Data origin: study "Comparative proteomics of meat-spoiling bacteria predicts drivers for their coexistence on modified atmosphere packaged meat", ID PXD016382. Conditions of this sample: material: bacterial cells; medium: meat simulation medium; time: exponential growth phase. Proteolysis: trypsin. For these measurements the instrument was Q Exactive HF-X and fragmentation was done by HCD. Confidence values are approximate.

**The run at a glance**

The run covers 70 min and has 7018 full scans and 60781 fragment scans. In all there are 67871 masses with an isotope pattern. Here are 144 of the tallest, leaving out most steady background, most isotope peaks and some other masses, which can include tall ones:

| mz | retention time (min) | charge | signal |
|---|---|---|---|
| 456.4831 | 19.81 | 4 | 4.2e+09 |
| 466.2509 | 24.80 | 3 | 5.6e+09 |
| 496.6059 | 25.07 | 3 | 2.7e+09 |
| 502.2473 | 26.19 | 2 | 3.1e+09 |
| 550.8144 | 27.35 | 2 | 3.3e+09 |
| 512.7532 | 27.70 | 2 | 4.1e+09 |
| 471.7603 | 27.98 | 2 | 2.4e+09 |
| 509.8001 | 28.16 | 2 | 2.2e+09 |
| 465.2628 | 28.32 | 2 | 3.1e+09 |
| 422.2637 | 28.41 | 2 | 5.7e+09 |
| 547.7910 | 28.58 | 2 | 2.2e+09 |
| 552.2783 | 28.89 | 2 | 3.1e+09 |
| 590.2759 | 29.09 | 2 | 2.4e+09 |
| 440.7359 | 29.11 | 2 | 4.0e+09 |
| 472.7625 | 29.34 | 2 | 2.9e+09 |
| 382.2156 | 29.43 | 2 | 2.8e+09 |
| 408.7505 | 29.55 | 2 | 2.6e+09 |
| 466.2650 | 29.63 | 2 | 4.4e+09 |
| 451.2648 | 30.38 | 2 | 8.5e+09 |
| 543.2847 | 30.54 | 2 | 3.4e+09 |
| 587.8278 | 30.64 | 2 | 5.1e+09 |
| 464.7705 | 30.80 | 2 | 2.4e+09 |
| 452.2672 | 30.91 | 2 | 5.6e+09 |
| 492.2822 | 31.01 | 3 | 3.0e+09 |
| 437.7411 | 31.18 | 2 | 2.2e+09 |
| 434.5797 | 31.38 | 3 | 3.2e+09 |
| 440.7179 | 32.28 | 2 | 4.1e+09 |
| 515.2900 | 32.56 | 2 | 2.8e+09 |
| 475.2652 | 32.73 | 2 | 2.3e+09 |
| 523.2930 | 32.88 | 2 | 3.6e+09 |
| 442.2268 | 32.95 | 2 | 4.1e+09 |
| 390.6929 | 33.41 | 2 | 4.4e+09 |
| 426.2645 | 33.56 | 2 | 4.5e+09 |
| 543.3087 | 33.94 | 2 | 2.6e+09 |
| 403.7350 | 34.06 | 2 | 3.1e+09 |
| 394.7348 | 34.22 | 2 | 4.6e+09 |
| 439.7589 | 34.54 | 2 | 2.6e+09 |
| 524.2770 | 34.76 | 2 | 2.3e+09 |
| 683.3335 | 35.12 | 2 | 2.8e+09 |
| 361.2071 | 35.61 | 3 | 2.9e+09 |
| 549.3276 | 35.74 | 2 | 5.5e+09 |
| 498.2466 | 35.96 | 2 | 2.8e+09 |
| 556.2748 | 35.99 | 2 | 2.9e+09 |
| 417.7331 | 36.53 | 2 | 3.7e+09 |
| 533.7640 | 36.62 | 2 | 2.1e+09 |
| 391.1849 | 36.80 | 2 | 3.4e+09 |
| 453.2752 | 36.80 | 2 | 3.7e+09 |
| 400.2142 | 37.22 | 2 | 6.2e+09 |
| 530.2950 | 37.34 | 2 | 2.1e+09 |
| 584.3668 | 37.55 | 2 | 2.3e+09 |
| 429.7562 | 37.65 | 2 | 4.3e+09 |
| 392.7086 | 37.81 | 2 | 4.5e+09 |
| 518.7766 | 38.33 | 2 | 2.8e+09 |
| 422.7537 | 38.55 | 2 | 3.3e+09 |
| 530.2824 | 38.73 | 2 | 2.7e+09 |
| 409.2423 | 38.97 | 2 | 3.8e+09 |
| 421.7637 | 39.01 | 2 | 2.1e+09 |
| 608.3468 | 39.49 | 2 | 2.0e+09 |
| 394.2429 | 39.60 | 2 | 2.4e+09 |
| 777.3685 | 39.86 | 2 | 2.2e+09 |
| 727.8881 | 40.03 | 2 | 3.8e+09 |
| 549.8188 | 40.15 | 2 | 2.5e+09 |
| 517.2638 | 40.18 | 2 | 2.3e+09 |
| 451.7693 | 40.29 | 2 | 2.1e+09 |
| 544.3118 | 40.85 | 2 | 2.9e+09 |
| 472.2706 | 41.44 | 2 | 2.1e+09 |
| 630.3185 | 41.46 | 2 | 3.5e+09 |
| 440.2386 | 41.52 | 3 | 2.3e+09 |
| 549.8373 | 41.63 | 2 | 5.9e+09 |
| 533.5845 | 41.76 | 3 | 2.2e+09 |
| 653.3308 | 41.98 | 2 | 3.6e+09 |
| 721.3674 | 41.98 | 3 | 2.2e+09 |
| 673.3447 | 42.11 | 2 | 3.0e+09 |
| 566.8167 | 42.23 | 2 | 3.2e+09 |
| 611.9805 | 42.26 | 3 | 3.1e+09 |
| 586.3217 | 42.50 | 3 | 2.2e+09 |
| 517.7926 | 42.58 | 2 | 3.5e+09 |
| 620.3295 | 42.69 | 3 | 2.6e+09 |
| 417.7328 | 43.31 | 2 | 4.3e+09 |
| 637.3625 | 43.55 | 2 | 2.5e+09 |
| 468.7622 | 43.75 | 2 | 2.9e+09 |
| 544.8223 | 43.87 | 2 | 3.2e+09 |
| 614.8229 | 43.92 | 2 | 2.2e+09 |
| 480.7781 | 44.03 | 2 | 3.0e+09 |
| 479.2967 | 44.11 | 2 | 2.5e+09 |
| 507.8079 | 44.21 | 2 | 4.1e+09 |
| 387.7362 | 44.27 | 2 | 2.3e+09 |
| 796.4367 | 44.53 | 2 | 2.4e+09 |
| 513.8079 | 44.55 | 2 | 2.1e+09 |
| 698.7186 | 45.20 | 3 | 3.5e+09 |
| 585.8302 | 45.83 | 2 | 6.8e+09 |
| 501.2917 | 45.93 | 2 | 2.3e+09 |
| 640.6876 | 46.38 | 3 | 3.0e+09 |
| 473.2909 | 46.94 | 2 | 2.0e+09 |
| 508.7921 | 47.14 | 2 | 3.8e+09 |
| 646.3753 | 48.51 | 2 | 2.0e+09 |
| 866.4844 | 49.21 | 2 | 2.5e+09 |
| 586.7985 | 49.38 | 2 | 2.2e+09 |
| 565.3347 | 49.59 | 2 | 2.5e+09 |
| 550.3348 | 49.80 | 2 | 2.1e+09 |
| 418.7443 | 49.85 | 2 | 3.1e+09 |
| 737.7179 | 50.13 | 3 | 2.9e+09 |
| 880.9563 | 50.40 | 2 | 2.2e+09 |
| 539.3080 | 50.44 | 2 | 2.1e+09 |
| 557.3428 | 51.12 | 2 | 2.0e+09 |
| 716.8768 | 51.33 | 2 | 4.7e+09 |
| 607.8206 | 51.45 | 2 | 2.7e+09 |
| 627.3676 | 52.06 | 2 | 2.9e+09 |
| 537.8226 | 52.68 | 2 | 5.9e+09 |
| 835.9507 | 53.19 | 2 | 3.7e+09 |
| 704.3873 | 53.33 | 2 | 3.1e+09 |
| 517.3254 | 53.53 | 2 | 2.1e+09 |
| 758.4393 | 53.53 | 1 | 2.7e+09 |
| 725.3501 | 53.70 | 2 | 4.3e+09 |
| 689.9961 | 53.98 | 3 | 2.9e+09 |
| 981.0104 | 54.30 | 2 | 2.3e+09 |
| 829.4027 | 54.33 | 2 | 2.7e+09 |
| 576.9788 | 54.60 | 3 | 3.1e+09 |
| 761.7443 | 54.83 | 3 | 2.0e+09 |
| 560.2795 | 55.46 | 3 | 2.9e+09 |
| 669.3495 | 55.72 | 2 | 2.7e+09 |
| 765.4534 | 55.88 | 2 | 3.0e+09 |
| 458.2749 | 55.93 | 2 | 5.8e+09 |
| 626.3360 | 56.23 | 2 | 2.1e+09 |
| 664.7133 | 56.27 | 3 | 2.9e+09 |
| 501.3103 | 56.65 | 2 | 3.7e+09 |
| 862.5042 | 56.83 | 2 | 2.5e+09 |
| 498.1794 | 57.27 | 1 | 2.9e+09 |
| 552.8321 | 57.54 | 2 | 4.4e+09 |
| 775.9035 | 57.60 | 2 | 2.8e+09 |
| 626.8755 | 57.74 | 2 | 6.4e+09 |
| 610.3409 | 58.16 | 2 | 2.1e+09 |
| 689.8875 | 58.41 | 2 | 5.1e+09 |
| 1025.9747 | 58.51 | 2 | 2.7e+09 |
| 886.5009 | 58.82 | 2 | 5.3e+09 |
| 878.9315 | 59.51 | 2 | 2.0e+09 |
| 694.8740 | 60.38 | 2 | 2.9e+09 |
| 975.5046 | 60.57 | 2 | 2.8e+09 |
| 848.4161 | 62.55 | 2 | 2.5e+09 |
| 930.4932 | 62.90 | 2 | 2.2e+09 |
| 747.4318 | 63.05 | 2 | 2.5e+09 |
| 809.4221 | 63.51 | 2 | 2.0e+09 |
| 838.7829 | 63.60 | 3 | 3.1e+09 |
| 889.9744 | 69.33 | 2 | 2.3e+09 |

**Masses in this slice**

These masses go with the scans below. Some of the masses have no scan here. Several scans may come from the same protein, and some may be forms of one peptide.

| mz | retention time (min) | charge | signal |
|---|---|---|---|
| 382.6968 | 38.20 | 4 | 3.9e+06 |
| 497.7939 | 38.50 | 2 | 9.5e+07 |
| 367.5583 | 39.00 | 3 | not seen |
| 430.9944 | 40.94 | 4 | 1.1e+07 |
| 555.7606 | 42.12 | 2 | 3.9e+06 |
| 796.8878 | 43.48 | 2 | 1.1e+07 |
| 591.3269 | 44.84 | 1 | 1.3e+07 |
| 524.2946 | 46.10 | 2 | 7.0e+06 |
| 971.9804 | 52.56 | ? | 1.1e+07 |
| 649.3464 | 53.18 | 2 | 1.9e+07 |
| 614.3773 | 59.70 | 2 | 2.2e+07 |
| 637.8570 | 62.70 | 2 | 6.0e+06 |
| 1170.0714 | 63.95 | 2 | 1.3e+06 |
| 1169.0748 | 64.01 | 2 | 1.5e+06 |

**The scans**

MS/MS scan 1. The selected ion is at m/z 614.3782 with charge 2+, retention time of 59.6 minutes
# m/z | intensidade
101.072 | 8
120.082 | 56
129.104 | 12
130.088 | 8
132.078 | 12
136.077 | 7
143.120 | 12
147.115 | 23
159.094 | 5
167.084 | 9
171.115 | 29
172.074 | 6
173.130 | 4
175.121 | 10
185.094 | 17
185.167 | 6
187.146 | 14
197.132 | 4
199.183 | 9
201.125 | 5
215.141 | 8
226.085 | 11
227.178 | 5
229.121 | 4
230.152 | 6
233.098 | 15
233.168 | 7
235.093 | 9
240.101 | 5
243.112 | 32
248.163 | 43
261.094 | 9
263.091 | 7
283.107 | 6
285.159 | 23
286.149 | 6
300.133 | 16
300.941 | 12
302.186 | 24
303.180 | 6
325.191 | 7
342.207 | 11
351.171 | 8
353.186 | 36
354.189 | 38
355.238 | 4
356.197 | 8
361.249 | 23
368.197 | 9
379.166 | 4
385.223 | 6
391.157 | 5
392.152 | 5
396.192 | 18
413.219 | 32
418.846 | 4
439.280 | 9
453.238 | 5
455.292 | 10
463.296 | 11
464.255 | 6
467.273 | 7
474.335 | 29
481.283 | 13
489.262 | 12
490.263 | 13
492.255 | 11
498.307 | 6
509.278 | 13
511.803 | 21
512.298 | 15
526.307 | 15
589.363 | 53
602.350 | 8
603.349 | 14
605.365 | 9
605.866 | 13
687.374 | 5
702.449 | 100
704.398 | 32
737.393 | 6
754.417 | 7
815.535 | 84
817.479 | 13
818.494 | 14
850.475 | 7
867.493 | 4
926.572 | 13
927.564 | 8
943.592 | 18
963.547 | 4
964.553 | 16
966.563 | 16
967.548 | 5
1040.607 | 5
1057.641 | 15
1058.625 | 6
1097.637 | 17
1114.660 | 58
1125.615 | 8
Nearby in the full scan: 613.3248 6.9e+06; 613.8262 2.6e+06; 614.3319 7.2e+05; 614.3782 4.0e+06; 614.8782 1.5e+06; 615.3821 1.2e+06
Ions assigned: 147.115 -> y1 +K | 248.163 -> y2 +T | 361.249 -> y3 +L | 474.335 -> y4 +L | 589.363 -> y5 +D | 702.449 -> y6 +I | 815.535 -> y7 +L | 943.592 -> y8 +Q | 1057.641 -> y9 +N | 1114.660 -> y10 +G | 171.115 -> b2 +IG | 285.159 -> b3 +N | 413.219 -> b4 +Q | 526.307 -> b5 +L | 754.417 -> b7 +ID | 129.104 -> y1-18 | 130.088 -> y1-17 | 230.152 -> y2-18 | 926.572 -> y8-17 | 463.296 -> y8-18(2+) | 1040.607 -> y9-17 | 1097.637 -> y10-17 | 396.192 -> b4-17 | 509.278 -> b5-17 | 737.393 -> b7-17 | 850.475 -> b8-17 | 143.120 -> a2 | 385.223 -> a4 | 498.307 -> a5 | 605.365 -> p-18(2+) | 605.866 -> p-17(2+) | 172.074 -> internal GN | 187.146 -> internal LT-28 | 197.132 -> internal LT-18 | 199.183 -> internal LI-28 | 201.125 -> internal ID-28 | 215.141 -> internal LT | 227.178 -> internal LI | 229.121 -> internal ID | 243.112 -> internal NQ | 300.133 -> internal GNQ | 342.207 -> internal LID | 355.238 -> internal QLI | 356.197 -> internal NQL | 455.292 -> internal LIDL | 101.072 -> imm(Q)
Ranked matches:
1. IGNQLIDLLTK | 99%
Protein: Cardiolipin synthase (cls, A0AB35FY95)

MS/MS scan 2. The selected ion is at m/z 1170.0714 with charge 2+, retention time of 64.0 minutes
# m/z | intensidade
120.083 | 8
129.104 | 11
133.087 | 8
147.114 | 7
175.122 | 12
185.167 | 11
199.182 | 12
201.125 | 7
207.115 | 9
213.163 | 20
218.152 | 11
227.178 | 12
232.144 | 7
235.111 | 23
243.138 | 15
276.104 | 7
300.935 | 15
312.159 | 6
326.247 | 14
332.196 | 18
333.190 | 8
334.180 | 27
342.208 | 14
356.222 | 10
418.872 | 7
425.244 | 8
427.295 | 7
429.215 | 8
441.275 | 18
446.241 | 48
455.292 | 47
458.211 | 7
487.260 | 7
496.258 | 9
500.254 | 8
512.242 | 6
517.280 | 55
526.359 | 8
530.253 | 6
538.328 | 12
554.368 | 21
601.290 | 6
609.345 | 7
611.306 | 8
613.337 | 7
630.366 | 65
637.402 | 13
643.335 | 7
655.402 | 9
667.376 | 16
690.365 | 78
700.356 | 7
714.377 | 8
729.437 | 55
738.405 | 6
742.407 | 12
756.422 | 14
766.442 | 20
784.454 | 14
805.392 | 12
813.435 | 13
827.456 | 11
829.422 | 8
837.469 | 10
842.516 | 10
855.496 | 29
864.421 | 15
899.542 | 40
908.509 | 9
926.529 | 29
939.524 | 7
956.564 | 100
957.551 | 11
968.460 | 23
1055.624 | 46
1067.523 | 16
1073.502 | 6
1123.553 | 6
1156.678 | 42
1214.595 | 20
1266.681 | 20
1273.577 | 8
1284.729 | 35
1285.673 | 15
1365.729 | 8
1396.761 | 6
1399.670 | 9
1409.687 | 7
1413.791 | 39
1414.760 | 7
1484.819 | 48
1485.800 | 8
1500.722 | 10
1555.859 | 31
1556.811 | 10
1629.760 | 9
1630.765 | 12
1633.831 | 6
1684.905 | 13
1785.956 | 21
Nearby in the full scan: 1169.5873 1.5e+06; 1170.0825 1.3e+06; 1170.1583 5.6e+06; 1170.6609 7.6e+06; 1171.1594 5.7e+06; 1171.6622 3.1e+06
Ions assigned: 175.122 -> y1 +R | 690.365 -> y6 | 805.392 -> y7 +D | 968.460 -> y8 +Y | 1067.523 -> y9 +V | 1214.595 -> y10 +F | 1399.670 -> y12 +NA | 700.356 -> y12(2+) | 1500.722 -> y13 +T | 1629.760 -> y14 +E | 235.111 -> b2 +SF | 334.180 -> b3 +V | 1630.765 -> b14-18 | 207.115 -> a2 | 120.083 -> imm(F)
Ranked matches:
1. SFVLN[Deamidated]FETNAFVYDPEFAAR as its M+1 isotope | 75%
2. SFVLNFETNAFVYDPEFAAR as its M+2 isotope | 15%
Protein: Cardiolipin synthase (cls, A0AB35FY95)

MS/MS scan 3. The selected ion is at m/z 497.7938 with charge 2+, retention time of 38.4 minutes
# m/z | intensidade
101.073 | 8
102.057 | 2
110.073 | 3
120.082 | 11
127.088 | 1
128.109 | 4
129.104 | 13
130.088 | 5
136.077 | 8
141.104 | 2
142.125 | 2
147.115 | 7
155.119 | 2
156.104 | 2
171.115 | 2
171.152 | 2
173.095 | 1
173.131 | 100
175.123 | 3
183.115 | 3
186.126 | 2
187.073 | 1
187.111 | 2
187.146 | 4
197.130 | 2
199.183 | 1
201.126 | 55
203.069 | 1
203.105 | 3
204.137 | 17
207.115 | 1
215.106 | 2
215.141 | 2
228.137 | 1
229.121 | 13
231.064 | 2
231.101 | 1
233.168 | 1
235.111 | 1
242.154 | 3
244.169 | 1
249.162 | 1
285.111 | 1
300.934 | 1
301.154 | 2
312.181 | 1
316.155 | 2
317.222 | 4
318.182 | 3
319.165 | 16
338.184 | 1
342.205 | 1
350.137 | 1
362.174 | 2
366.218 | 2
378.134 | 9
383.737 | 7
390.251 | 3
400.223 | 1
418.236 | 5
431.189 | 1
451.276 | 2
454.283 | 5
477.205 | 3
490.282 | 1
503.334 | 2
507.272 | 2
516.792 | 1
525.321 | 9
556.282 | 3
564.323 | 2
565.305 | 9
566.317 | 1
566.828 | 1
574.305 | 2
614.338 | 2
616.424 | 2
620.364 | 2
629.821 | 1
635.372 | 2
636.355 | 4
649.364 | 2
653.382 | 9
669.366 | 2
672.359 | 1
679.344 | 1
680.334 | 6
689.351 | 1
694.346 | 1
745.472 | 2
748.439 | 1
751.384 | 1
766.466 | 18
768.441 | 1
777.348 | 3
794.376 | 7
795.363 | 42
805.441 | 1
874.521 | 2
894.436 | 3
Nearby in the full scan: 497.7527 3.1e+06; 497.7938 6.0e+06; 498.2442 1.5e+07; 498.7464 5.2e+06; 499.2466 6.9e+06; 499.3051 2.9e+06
Ions assigned: 147.115 -> y1 +K | 317.222 -> y3 +GL | 454.283 -> y4 +H | 525.321 -> y5 +A | 653.382 -> y6 +Q | 766.466 -> y7 +L | 383.737 -> y7(2+) | 229.121 -> b2 +DI | 342.205 -> b3 +L | 129.104 -> y1-18 | 130.088 -> y1-17 | 636.355 -> y6-17 | 201.126 -> a2 | 101.073 -> imm(Q) | 110.073 -> imm(H)
Ranked matches:
1. DILQAHGLK | 80%
2. DILQAHLGK | 15%
Protein: Transcriptional repressor (KII88_09410, A0AB35G243), if the peptide is right

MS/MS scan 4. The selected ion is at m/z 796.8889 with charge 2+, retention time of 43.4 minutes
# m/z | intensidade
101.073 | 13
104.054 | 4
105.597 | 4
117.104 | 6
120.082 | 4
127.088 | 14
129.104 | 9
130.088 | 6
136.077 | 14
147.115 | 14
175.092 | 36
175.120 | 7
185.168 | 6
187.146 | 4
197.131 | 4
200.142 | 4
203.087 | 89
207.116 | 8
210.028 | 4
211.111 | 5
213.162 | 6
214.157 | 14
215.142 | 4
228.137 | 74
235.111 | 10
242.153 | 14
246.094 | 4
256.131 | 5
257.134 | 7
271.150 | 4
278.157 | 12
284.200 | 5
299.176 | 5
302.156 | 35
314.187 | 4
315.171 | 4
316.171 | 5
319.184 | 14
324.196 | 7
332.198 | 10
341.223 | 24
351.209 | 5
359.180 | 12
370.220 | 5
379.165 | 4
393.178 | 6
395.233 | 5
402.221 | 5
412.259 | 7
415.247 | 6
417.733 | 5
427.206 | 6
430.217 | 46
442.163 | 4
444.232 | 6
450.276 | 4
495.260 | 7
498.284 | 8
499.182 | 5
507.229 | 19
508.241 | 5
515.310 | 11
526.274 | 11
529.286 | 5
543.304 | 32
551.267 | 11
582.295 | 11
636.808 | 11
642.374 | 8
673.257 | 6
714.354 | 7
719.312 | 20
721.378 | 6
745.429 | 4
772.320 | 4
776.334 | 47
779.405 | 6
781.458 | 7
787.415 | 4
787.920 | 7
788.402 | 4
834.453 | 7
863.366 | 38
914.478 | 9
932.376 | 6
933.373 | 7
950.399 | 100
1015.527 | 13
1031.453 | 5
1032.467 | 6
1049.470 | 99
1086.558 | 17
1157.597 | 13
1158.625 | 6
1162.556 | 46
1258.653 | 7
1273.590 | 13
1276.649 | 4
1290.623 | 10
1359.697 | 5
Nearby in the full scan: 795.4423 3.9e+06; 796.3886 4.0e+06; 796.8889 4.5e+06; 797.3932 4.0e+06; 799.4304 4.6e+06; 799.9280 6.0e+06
Ions assigned: 147.115 -> y1 +K | 278.157 -> y2 +M | 507.229 -> y4 +ND | 719.312 -> y6 +PD | 776.334 -> y7 +G | 863.366 -> y8 +S | 950.399 -> y9 +S | 1049.470 -> y10 +V | 1162.556 -> y11 +I | 1290.623 -> y12 +Q | 203.087 -> b2 +AM | 302.156 -> b3 +V | 430.217 -> b4 +Q | 543.304 -> b5 +I | 642.374 -> b6 +V | 129.104 -> y1-18 | 130.088 -> y1-17 | 933.373 -> y9-17 | 1031.453 -> y10-18 | 1273.590 -> y12-17 | 636.808 -> y12-18(2+) | 526.274 -> b5-17 | 175.092 -> a2 | 402.221 -> a4 | 515.310 -> a5 | 185.168 -> internal IV-28 | 200.142 -> internal VQ-28 | 213.162 -> internal IV | 214.157 -> internal QI-28 | 228.137 -> internal VQ | 242.153 -> internal QI | 341.223 -> internal VQI | 359.180 -> internal MVQ | 442.163 -> internal PDND | 101.073 -> imm(Q) | 104.054 -> imm(M)
Ranked matches:
1. AMVQIVSSGPDNDMK as its M+1 isotope | 99%
Protein: Cardiolipin synthase (cls, A0AB35FY95)

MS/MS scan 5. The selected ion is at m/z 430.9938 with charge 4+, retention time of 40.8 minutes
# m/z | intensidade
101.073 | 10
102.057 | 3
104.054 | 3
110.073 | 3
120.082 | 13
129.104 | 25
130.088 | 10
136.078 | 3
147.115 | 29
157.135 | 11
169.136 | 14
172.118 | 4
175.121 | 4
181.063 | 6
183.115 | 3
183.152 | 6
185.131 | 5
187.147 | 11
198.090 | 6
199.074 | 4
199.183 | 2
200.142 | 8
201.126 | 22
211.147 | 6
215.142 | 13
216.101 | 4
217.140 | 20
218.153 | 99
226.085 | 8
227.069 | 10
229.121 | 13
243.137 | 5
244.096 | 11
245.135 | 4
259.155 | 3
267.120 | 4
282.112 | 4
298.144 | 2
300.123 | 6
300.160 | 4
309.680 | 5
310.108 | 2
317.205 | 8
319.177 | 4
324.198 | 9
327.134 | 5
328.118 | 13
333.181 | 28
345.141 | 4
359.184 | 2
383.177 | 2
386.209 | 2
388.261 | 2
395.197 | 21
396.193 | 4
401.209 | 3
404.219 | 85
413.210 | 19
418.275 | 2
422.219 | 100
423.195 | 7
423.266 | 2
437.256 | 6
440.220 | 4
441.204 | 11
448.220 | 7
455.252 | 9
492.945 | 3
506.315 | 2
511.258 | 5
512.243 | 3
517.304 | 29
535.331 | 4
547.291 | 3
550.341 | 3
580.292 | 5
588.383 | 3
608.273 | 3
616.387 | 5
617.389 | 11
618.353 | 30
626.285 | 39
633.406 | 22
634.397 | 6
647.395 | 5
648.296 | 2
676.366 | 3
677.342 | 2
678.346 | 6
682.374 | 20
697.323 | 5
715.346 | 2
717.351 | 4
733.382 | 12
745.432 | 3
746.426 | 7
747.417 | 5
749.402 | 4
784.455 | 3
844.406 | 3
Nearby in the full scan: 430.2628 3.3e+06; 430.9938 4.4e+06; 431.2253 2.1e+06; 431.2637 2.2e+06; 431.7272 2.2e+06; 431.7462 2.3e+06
Ions assigned: 175.121 -> y1 +R | 437.256 -> y3 +VY | 550.341 -> y4 +I | 647.395 -> y5 +P | 324.198 -> y5(2+) | 784.455 -> y6 +H | 682.374 -> y11(2+) | 455.252 -> y11(3+) | 492.945 -> y12(3+) +I | 245.135 -> b2 +LM | 217.140 -> a2 | 104.054 -> imm(M) | 110.073 -> imm(H) | 136.078 -> imm(Y)
Ranked matches:
1. LMIPNRPDHPIVYR | 90%
Protein: Cardiolipin synthase (cls, A0AB35FY95)

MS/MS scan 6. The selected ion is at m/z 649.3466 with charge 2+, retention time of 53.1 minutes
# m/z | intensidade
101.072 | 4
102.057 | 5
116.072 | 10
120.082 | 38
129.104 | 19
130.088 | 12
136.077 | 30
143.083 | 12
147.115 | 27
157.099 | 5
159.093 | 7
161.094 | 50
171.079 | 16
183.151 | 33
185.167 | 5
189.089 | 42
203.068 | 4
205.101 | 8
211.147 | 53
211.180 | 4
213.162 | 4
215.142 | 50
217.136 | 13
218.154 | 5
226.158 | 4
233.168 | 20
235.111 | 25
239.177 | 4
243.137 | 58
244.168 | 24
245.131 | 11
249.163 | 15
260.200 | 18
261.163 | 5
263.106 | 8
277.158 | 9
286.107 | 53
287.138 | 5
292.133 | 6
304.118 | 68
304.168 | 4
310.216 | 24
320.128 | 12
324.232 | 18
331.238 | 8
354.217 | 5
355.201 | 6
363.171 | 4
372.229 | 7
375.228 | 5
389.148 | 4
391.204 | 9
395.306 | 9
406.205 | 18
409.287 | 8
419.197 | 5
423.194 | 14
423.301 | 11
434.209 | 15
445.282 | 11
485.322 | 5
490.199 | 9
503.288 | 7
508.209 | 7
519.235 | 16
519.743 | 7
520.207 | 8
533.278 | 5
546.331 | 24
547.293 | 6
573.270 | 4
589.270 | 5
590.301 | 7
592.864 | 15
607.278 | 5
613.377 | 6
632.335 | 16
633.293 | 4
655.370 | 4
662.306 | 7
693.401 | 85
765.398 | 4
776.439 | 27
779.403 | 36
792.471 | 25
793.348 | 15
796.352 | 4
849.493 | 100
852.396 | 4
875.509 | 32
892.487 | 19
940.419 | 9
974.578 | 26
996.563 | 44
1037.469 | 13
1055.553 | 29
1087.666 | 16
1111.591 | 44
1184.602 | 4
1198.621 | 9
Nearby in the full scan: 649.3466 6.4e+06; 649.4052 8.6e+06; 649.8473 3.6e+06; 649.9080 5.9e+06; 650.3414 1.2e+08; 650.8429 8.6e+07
Ions assigned: 147.115 -> y1 +K | 260.200 -> y2 +I | 375.228 -> y3 +D | 503.288 -> y4 +Q | 632.335 -> y5 +E | 779.403 -> y6 +F | 892.487 -> y7 +L | 1055.553 -> y8 +Y | 1184.602 -> y9 +E | 243.137 -> b2 +LE | 406.205 -> b3 +Y | 129.104 -> y1-18 | 130.088 -> y1-17 | 215.142 -> a2 | 520.207 -> internal FEQD | 101.072 -> imm(Q) | 102.057 -> imm(E) | 120.082 -> imm(F) | 136.077 -> imm(Y)
Ranked matches:
1. LEYLFEQDIK | 99%
Protein: Cardiolipin synthase (cls, A0AB35FY95)
Probably co-isolated: TSDFGVFTNAIK (2+), giving 189.089 -> b2 | 304.118 -> b3 | 331.238 -> y3 | 445.282 -> y4 | 508.209 -> b5 | 546.331 -> y5 | 607.278 -> b6 | 693.401 -> y6 | 792.471 -> y7 | 849.493 -> y8 | 996.563 -> y9 | 1111.591 -> y10 | 1198.621 -> y11

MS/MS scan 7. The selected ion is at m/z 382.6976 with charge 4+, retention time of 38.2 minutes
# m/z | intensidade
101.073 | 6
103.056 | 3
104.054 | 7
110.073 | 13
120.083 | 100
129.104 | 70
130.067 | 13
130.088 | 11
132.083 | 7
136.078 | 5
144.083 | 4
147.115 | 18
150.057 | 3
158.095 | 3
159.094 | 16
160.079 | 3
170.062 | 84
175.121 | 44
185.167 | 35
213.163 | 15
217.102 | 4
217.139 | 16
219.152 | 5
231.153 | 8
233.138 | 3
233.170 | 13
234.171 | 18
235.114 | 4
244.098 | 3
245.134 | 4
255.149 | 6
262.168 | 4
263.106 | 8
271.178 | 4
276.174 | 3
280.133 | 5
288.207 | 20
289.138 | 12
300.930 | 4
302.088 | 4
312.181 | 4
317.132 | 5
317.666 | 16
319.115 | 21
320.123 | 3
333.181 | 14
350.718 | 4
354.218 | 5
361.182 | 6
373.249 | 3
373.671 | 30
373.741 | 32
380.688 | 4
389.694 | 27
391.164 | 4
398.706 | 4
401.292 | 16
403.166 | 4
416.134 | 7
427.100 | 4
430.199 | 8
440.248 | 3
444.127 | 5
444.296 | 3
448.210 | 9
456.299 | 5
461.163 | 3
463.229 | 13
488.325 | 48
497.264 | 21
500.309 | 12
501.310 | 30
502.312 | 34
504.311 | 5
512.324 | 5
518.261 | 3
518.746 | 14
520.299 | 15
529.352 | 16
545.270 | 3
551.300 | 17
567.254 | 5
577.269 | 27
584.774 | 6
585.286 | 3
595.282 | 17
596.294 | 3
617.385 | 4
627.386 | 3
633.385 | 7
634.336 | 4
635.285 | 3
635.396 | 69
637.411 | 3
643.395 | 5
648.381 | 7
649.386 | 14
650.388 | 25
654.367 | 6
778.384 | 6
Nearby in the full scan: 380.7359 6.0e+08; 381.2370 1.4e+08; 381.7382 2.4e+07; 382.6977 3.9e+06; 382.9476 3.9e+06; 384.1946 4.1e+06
Ions assigned: 175.121 -> y1 +R | 312.181 -> y2 +H | 497.264 -> y4 +GQ | 317.666 -> y5(2+) +H | 361.182 -> y6(2+) +S | 778.384 -> y7 +G | 389.694 -> y7(2+) | 463.229 -> y8(2+) +F | 584.774 -> y10(2+) +DQ | 213.163 -> b2 +IV | 158.095 -> y1-17 | 380.688 -> y7-18(2+) | 518.746 -> y9-17(2+) | 185.167 -> a2 | 391.164 -> internal FDQ | 101.073 -> imm(Q) | 110.073 -> imm(H) | 120.083 -> imm(F)
Ranked matches:
1. IVFDQFGSHGQHR | 99%
Protein: Cardiolipin synthase (cls, A0AB35FY95)

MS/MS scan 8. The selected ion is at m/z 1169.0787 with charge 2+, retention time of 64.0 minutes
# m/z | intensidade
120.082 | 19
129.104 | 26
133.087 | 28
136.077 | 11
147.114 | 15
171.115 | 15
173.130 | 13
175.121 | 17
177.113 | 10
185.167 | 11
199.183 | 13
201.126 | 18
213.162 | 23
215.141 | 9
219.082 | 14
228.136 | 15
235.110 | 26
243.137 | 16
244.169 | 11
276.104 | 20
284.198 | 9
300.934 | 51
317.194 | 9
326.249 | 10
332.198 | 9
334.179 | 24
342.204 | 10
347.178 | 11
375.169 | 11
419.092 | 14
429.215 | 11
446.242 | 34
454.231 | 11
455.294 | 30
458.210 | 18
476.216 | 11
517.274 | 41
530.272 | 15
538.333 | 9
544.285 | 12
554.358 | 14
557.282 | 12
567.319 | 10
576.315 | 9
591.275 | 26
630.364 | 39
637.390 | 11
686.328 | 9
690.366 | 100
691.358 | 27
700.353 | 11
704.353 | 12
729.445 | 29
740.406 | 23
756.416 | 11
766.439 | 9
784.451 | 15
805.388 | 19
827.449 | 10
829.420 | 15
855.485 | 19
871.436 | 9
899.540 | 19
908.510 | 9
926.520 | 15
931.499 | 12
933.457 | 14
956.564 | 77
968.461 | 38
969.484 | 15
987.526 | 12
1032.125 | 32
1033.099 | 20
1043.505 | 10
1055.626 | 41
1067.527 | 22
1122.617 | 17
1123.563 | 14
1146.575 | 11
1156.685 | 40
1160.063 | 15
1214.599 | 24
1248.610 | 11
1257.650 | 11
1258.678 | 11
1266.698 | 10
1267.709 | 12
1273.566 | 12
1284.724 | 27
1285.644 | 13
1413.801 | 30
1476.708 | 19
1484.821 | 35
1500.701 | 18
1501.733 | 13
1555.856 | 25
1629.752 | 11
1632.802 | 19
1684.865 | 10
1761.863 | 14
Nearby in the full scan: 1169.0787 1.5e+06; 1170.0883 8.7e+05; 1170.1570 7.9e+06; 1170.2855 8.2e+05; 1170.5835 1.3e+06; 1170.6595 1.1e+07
Ions assigned: 175.121 -> y1 +R | 317.194 -> y3 +AA | 690.366 -> y6 +PEF | 805.388 -> y7 +D | 968.461 -> y8 +Y | 1067.527 -> y9 +V | 1214.599 -> y10 +F | 1285.644 -> y11 +A | 700.353 -> y12(2+) +N | 1629.752 -> y14 +ET | 235.110 -> b2 +SF | 334.179 -> b3 +V | 1123.563 -> b10 | 1043.505 -> y18-17(2+) | 544.285 -> b5-17 | 691.358 -> b6-17 | 1160.063 -> p-18(2+) | 120.082 -> imm(F) | 136.077 -> imm(Y)
Ranked matches:
1. SFVLNFETNAFVYDPEFAAR | 98%
Protein: Cardiolipin synthase (cls, A0AB35FY95)

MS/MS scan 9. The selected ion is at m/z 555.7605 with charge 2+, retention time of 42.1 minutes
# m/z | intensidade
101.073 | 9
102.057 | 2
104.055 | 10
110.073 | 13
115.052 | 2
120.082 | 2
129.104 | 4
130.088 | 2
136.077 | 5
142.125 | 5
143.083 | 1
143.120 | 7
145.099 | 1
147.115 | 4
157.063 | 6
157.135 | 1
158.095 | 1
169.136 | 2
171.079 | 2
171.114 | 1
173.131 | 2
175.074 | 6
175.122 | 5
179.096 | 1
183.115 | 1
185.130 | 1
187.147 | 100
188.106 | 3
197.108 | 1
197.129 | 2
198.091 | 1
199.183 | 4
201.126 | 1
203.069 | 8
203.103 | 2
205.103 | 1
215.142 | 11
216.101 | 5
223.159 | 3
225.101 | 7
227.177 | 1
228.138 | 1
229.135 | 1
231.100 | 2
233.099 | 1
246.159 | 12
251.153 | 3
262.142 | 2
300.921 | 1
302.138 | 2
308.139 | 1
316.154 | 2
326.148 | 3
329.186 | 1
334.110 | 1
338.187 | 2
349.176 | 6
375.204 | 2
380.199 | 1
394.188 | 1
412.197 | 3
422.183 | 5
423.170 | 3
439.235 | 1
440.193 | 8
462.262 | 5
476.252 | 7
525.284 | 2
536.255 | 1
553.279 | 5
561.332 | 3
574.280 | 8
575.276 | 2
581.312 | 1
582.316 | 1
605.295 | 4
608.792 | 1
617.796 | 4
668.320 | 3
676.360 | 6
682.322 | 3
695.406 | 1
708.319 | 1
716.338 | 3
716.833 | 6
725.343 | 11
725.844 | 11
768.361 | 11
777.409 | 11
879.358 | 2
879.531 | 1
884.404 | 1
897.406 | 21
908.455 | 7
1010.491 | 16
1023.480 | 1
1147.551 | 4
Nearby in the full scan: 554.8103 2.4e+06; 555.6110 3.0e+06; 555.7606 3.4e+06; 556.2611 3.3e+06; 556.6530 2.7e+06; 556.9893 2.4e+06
Ions assigned: 147.115 -> y1 +K | 262.142 -> y2 +D | 349.176 -> y3 +S | 462.262 -> y4 +L | 561.332 -> y5 +V | 676.360 -> y6 +D | 777.409 -> y7 +T | 908.455 -> y8 +M | 1023.480 -> y9 +D | 203.069 -> b2 +SD | 334.110 -> b3 +M | 129.104 -> y1-18 | 130.088 -> y1-17 | 380.199 -> y7-18(2+) | 175.074 -> a2 | 104.055 -> imm(M)
Ranked matches:
1. SDMTDVLSDK | 99%
Protein: 3-oxoacyl-ACP reductase FabG (fabG, A0AB35G1N7)

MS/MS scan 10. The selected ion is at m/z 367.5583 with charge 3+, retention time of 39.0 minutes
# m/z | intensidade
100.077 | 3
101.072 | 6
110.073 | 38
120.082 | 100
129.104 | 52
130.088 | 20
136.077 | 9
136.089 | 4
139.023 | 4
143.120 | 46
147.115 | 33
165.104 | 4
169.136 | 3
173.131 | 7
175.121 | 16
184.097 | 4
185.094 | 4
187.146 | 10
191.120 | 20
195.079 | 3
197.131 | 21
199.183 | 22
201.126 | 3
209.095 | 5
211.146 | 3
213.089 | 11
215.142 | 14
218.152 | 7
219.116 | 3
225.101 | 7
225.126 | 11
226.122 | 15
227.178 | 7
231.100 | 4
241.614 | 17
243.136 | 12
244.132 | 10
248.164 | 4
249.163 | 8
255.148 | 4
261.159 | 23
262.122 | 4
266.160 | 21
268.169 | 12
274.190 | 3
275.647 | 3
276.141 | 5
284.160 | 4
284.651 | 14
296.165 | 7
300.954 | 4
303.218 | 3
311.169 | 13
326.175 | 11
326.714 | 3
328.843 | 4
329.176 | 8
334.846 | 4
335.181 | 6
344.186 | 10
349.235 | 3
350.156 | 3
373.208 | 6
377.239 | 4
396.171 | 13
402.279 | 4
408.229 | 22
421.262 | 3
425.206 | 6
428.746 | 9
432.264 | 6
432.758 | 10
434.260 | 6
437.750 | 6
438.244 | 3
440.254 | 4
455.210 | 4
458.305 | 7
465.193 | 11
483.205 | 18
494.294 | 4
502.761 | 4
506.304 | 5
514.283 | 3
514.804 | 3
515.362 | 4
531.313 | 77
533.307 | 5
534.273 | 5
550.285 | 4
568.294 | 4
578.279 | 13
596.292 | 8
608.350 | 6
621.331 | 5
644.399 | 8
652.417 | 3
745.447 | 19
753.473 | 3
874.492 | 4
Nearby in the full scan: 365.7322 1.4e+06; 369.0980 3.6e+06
Ions assigned: 175.121 -> y1 +R | 303.218 -> y2 +K | 434.260 -> y3 +M | 531.313 -> y4 +P | 266.160 -> y4(2+) | 644.399 -> y5 +I | 745.447 -> y6 +T | 874.492 -> y7 +E | 437.750 -> y7(2+) | 494.294 -> y8(2+) +L | 227.178 -> b2 +IL | 514.283 -> y4-17 | 428.746 -> y7-18(2+) | 199.183 -> a2
Ranked matches:
1. ILETIPMKR | 99%
Protein: 3-oxoacyl-ACP reductase FabG (fabG, A0AB35G1N7)

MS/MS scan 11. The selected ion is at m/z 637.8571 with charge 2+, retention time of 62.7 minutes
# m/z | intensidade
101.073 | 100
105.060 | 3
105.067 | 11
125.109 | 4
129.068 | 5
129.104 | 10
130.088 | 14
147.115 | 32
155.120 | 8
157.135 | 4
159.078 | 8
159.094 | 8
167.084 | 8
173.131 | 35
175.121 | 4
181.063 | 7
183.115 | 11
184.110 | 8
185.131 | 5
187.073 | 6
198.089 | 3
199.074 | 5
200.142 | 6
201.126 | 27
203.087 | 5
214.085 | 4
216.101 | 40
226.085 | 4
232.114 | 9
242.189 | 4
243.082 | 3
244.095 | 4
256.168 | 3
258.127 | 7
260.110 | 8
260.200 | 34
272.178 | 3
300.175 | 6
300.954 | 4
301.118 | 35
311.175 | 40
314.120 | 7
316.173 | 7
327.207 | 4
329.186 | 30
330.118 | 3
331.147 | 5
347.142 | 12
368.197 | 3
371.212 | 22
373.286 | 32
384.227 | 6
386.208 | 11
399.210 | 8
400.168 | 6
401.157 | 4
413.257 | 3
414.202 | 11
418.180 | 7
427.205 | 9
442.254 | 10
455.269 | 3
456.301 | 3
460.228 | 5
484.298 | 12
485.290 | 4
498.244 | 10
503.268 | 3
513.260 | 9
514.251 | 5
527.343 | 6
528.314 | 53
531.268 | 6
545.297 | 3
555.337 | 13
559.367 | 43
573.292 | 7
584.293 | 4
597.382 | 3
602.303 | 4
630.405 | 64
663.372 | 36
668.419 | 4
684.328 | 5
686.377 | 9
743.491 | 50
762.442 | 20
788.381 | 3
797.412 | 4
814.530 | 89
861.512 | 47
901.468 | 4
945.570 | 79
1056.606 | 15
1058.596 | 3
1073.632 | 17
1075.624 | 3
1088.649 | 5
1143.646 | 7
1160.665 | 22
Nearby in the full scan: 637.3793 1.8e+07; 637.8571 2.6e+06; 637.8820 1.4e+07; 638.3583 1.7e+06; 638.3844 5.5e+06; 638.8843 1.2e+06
Ions assigned: 175.121 -> y1 +R | 663.372 -> y5 | 762.442 -> y6 +V | 861.512 -> y7 +V | 1088.649 -> y10 +GGI | 187.073 -> b2 +DA | 244.095 -> b3 +G | 301.118 -> b4 +G | 414.202 -> b5 +I | 226.085 -> b3-18 | 159.078 -> a2 | 216.101 -> a3 | 386.208 -> a5
Ranked matches:
1. DAGGIVVPFLMR | 99%
Protein: Cardiolipin synthase (cls, A0AB35FY95)
Probably co-isolated: LSQMALAWLLK (2+), giving 147.115 -> y1 | 201.126 -> b2 | 260.200 -> y2 | 329.186 -> b3 | 373.286 -> y3 | 460.228 -> b4 | 531.268 -> b5 | 559.367 -> y4 | 630.405 -> y5 | 743.491 -> y6 | 814.530 -> y7 | 901.468 -> b8 | 945.570 -> y8 | 1073.632 -> y9 | 1160.665 -> y10

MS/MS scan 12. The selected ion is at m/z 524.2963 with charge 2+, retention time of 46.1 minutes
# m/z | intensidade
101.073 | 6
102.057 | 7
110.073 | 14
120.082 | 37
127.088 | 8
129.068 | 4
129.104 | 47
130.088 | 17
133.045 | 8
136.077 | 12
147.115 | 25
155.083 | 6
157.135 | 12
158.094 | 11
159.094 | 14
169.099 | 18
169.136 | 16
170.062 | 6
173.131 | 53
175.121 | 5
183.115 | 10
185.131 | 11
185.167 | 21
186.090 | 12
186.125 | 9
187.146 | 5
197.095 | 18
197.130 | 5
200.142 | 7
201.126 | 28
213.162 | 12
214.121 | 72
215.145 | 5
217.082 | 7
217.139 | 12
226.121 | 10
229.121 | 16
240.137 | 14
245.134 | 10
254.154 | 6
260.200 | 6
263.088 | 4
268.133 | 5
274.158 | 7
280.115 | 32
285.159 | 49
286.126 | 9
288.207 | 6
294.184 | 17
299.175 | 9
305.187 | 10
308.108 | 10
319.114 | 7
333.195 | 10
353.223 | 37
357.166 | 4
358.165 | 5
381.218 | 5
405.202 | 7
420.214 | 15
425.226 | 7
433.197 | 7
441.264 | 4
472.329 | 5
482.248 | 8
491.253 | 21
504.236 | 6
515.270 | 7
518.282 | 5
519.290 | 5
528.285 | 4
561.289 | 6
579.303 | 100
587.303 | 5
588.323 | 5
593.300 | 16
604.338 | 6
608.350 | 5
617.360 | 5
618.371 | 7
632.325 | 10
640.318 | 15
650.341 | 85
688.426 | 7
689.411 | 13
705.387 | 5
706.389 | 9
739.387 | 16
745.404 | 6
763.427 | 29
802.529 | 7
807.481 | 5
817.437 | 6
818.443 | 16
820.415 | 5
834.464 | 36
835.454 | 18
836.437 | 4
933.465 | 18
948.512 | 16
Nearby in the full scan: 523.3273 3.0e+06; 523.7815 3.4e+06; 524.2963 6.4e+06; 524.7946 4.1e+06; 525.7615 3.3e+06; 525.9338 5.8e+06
Ions assigned: 147.115 -> y1 +K | 294.184 -> y2 +F | 425.226 -> y3 +M | 482.248 -> y4 +G | 579.303 -> y5 +P | 650.341 -> y6 +A | 763.427 -> y7 +I | 834.464 -> y8 +A | 948.512 -> y9 +N | 214.121 -> b2 +VN | 285.159 -> b3 +A | 129.104 -> y1-18 | 130.088 -> y1-17 | 817.437 -> y8-17 | 197.095 -> b2-17 | 268.133 -> b3-17 | 381.218 -> b4-17 | 186.125 -> a2 | 226.121 -> internal APG | 286.126 -> internal PGM | 299.175 -> internal NAI | 353.223 -> internal AIAP | 357.166 -> internal APGM | 433.197 -> internal PGMF | 120.082 -> imm(F)
Ranked matches:
1. VNAIAPGMFK | 90%
Protein: 3-oxoacyl-ACP reductase FabG (fabG, A0AB35G1N7)

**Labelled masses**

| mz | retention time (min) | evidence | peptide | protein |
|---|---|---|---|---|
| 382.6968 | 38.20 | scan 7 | IVFDQFGSHGQHR | cls |
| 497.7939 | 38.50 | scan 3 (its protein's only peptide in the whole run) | DILQAHGLK (uncertain) | Transcriptional repressor (A0AB35G243), if the peptide is right (rests on one peptide) |
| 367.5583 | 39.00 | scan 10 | ILETIPMKR | fabG |
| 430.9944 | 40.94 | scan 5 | LMIPNRPDHPIVYR | cls |
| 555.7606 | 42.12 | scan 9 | SDMTDVLSDK | fabG |
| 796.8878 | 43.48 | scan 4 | AMVQIVSSGPDNDMK as its M+1 isotope | cls |
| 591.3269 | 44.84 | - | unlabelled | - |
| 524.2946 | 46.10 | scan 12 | VNAIAPGMFK | fabG |
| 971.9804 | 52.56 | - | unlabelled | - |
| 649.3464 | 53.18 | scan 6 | LEYLFEQDIK | cls |
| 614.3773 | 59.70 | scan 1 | IGNQLIDLLTK | cls |
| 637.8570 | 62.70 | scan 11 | DAGGIVVPFLMR | cls |
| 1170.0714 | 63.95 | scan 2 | SFVLN[Deamidated]FETNAFVYDPEFAAR as its M+1 isotope (uncertain) | cls |
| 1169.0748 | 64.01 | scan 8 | SFVLNFETNAFVYDPEFAAR | cls |

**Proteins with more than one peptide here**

- Scans 1, 2, 4, 5, 6, 7, 8 and 11: 7 peptides of Cardiolipin synthase (cls, A0AB35FY95). These scans cover residues 157-167, 177-189, 197-208, 304-318, 364-377 and 424-453 of its 484 residues.
- Scans 9, 10 and 12: 3 peptides of 3-oxoacyl-ACP reductase FabG (fabG, A0AB35G1N7). These scans cover residues 179-198 and 203-211 of its 244 residues.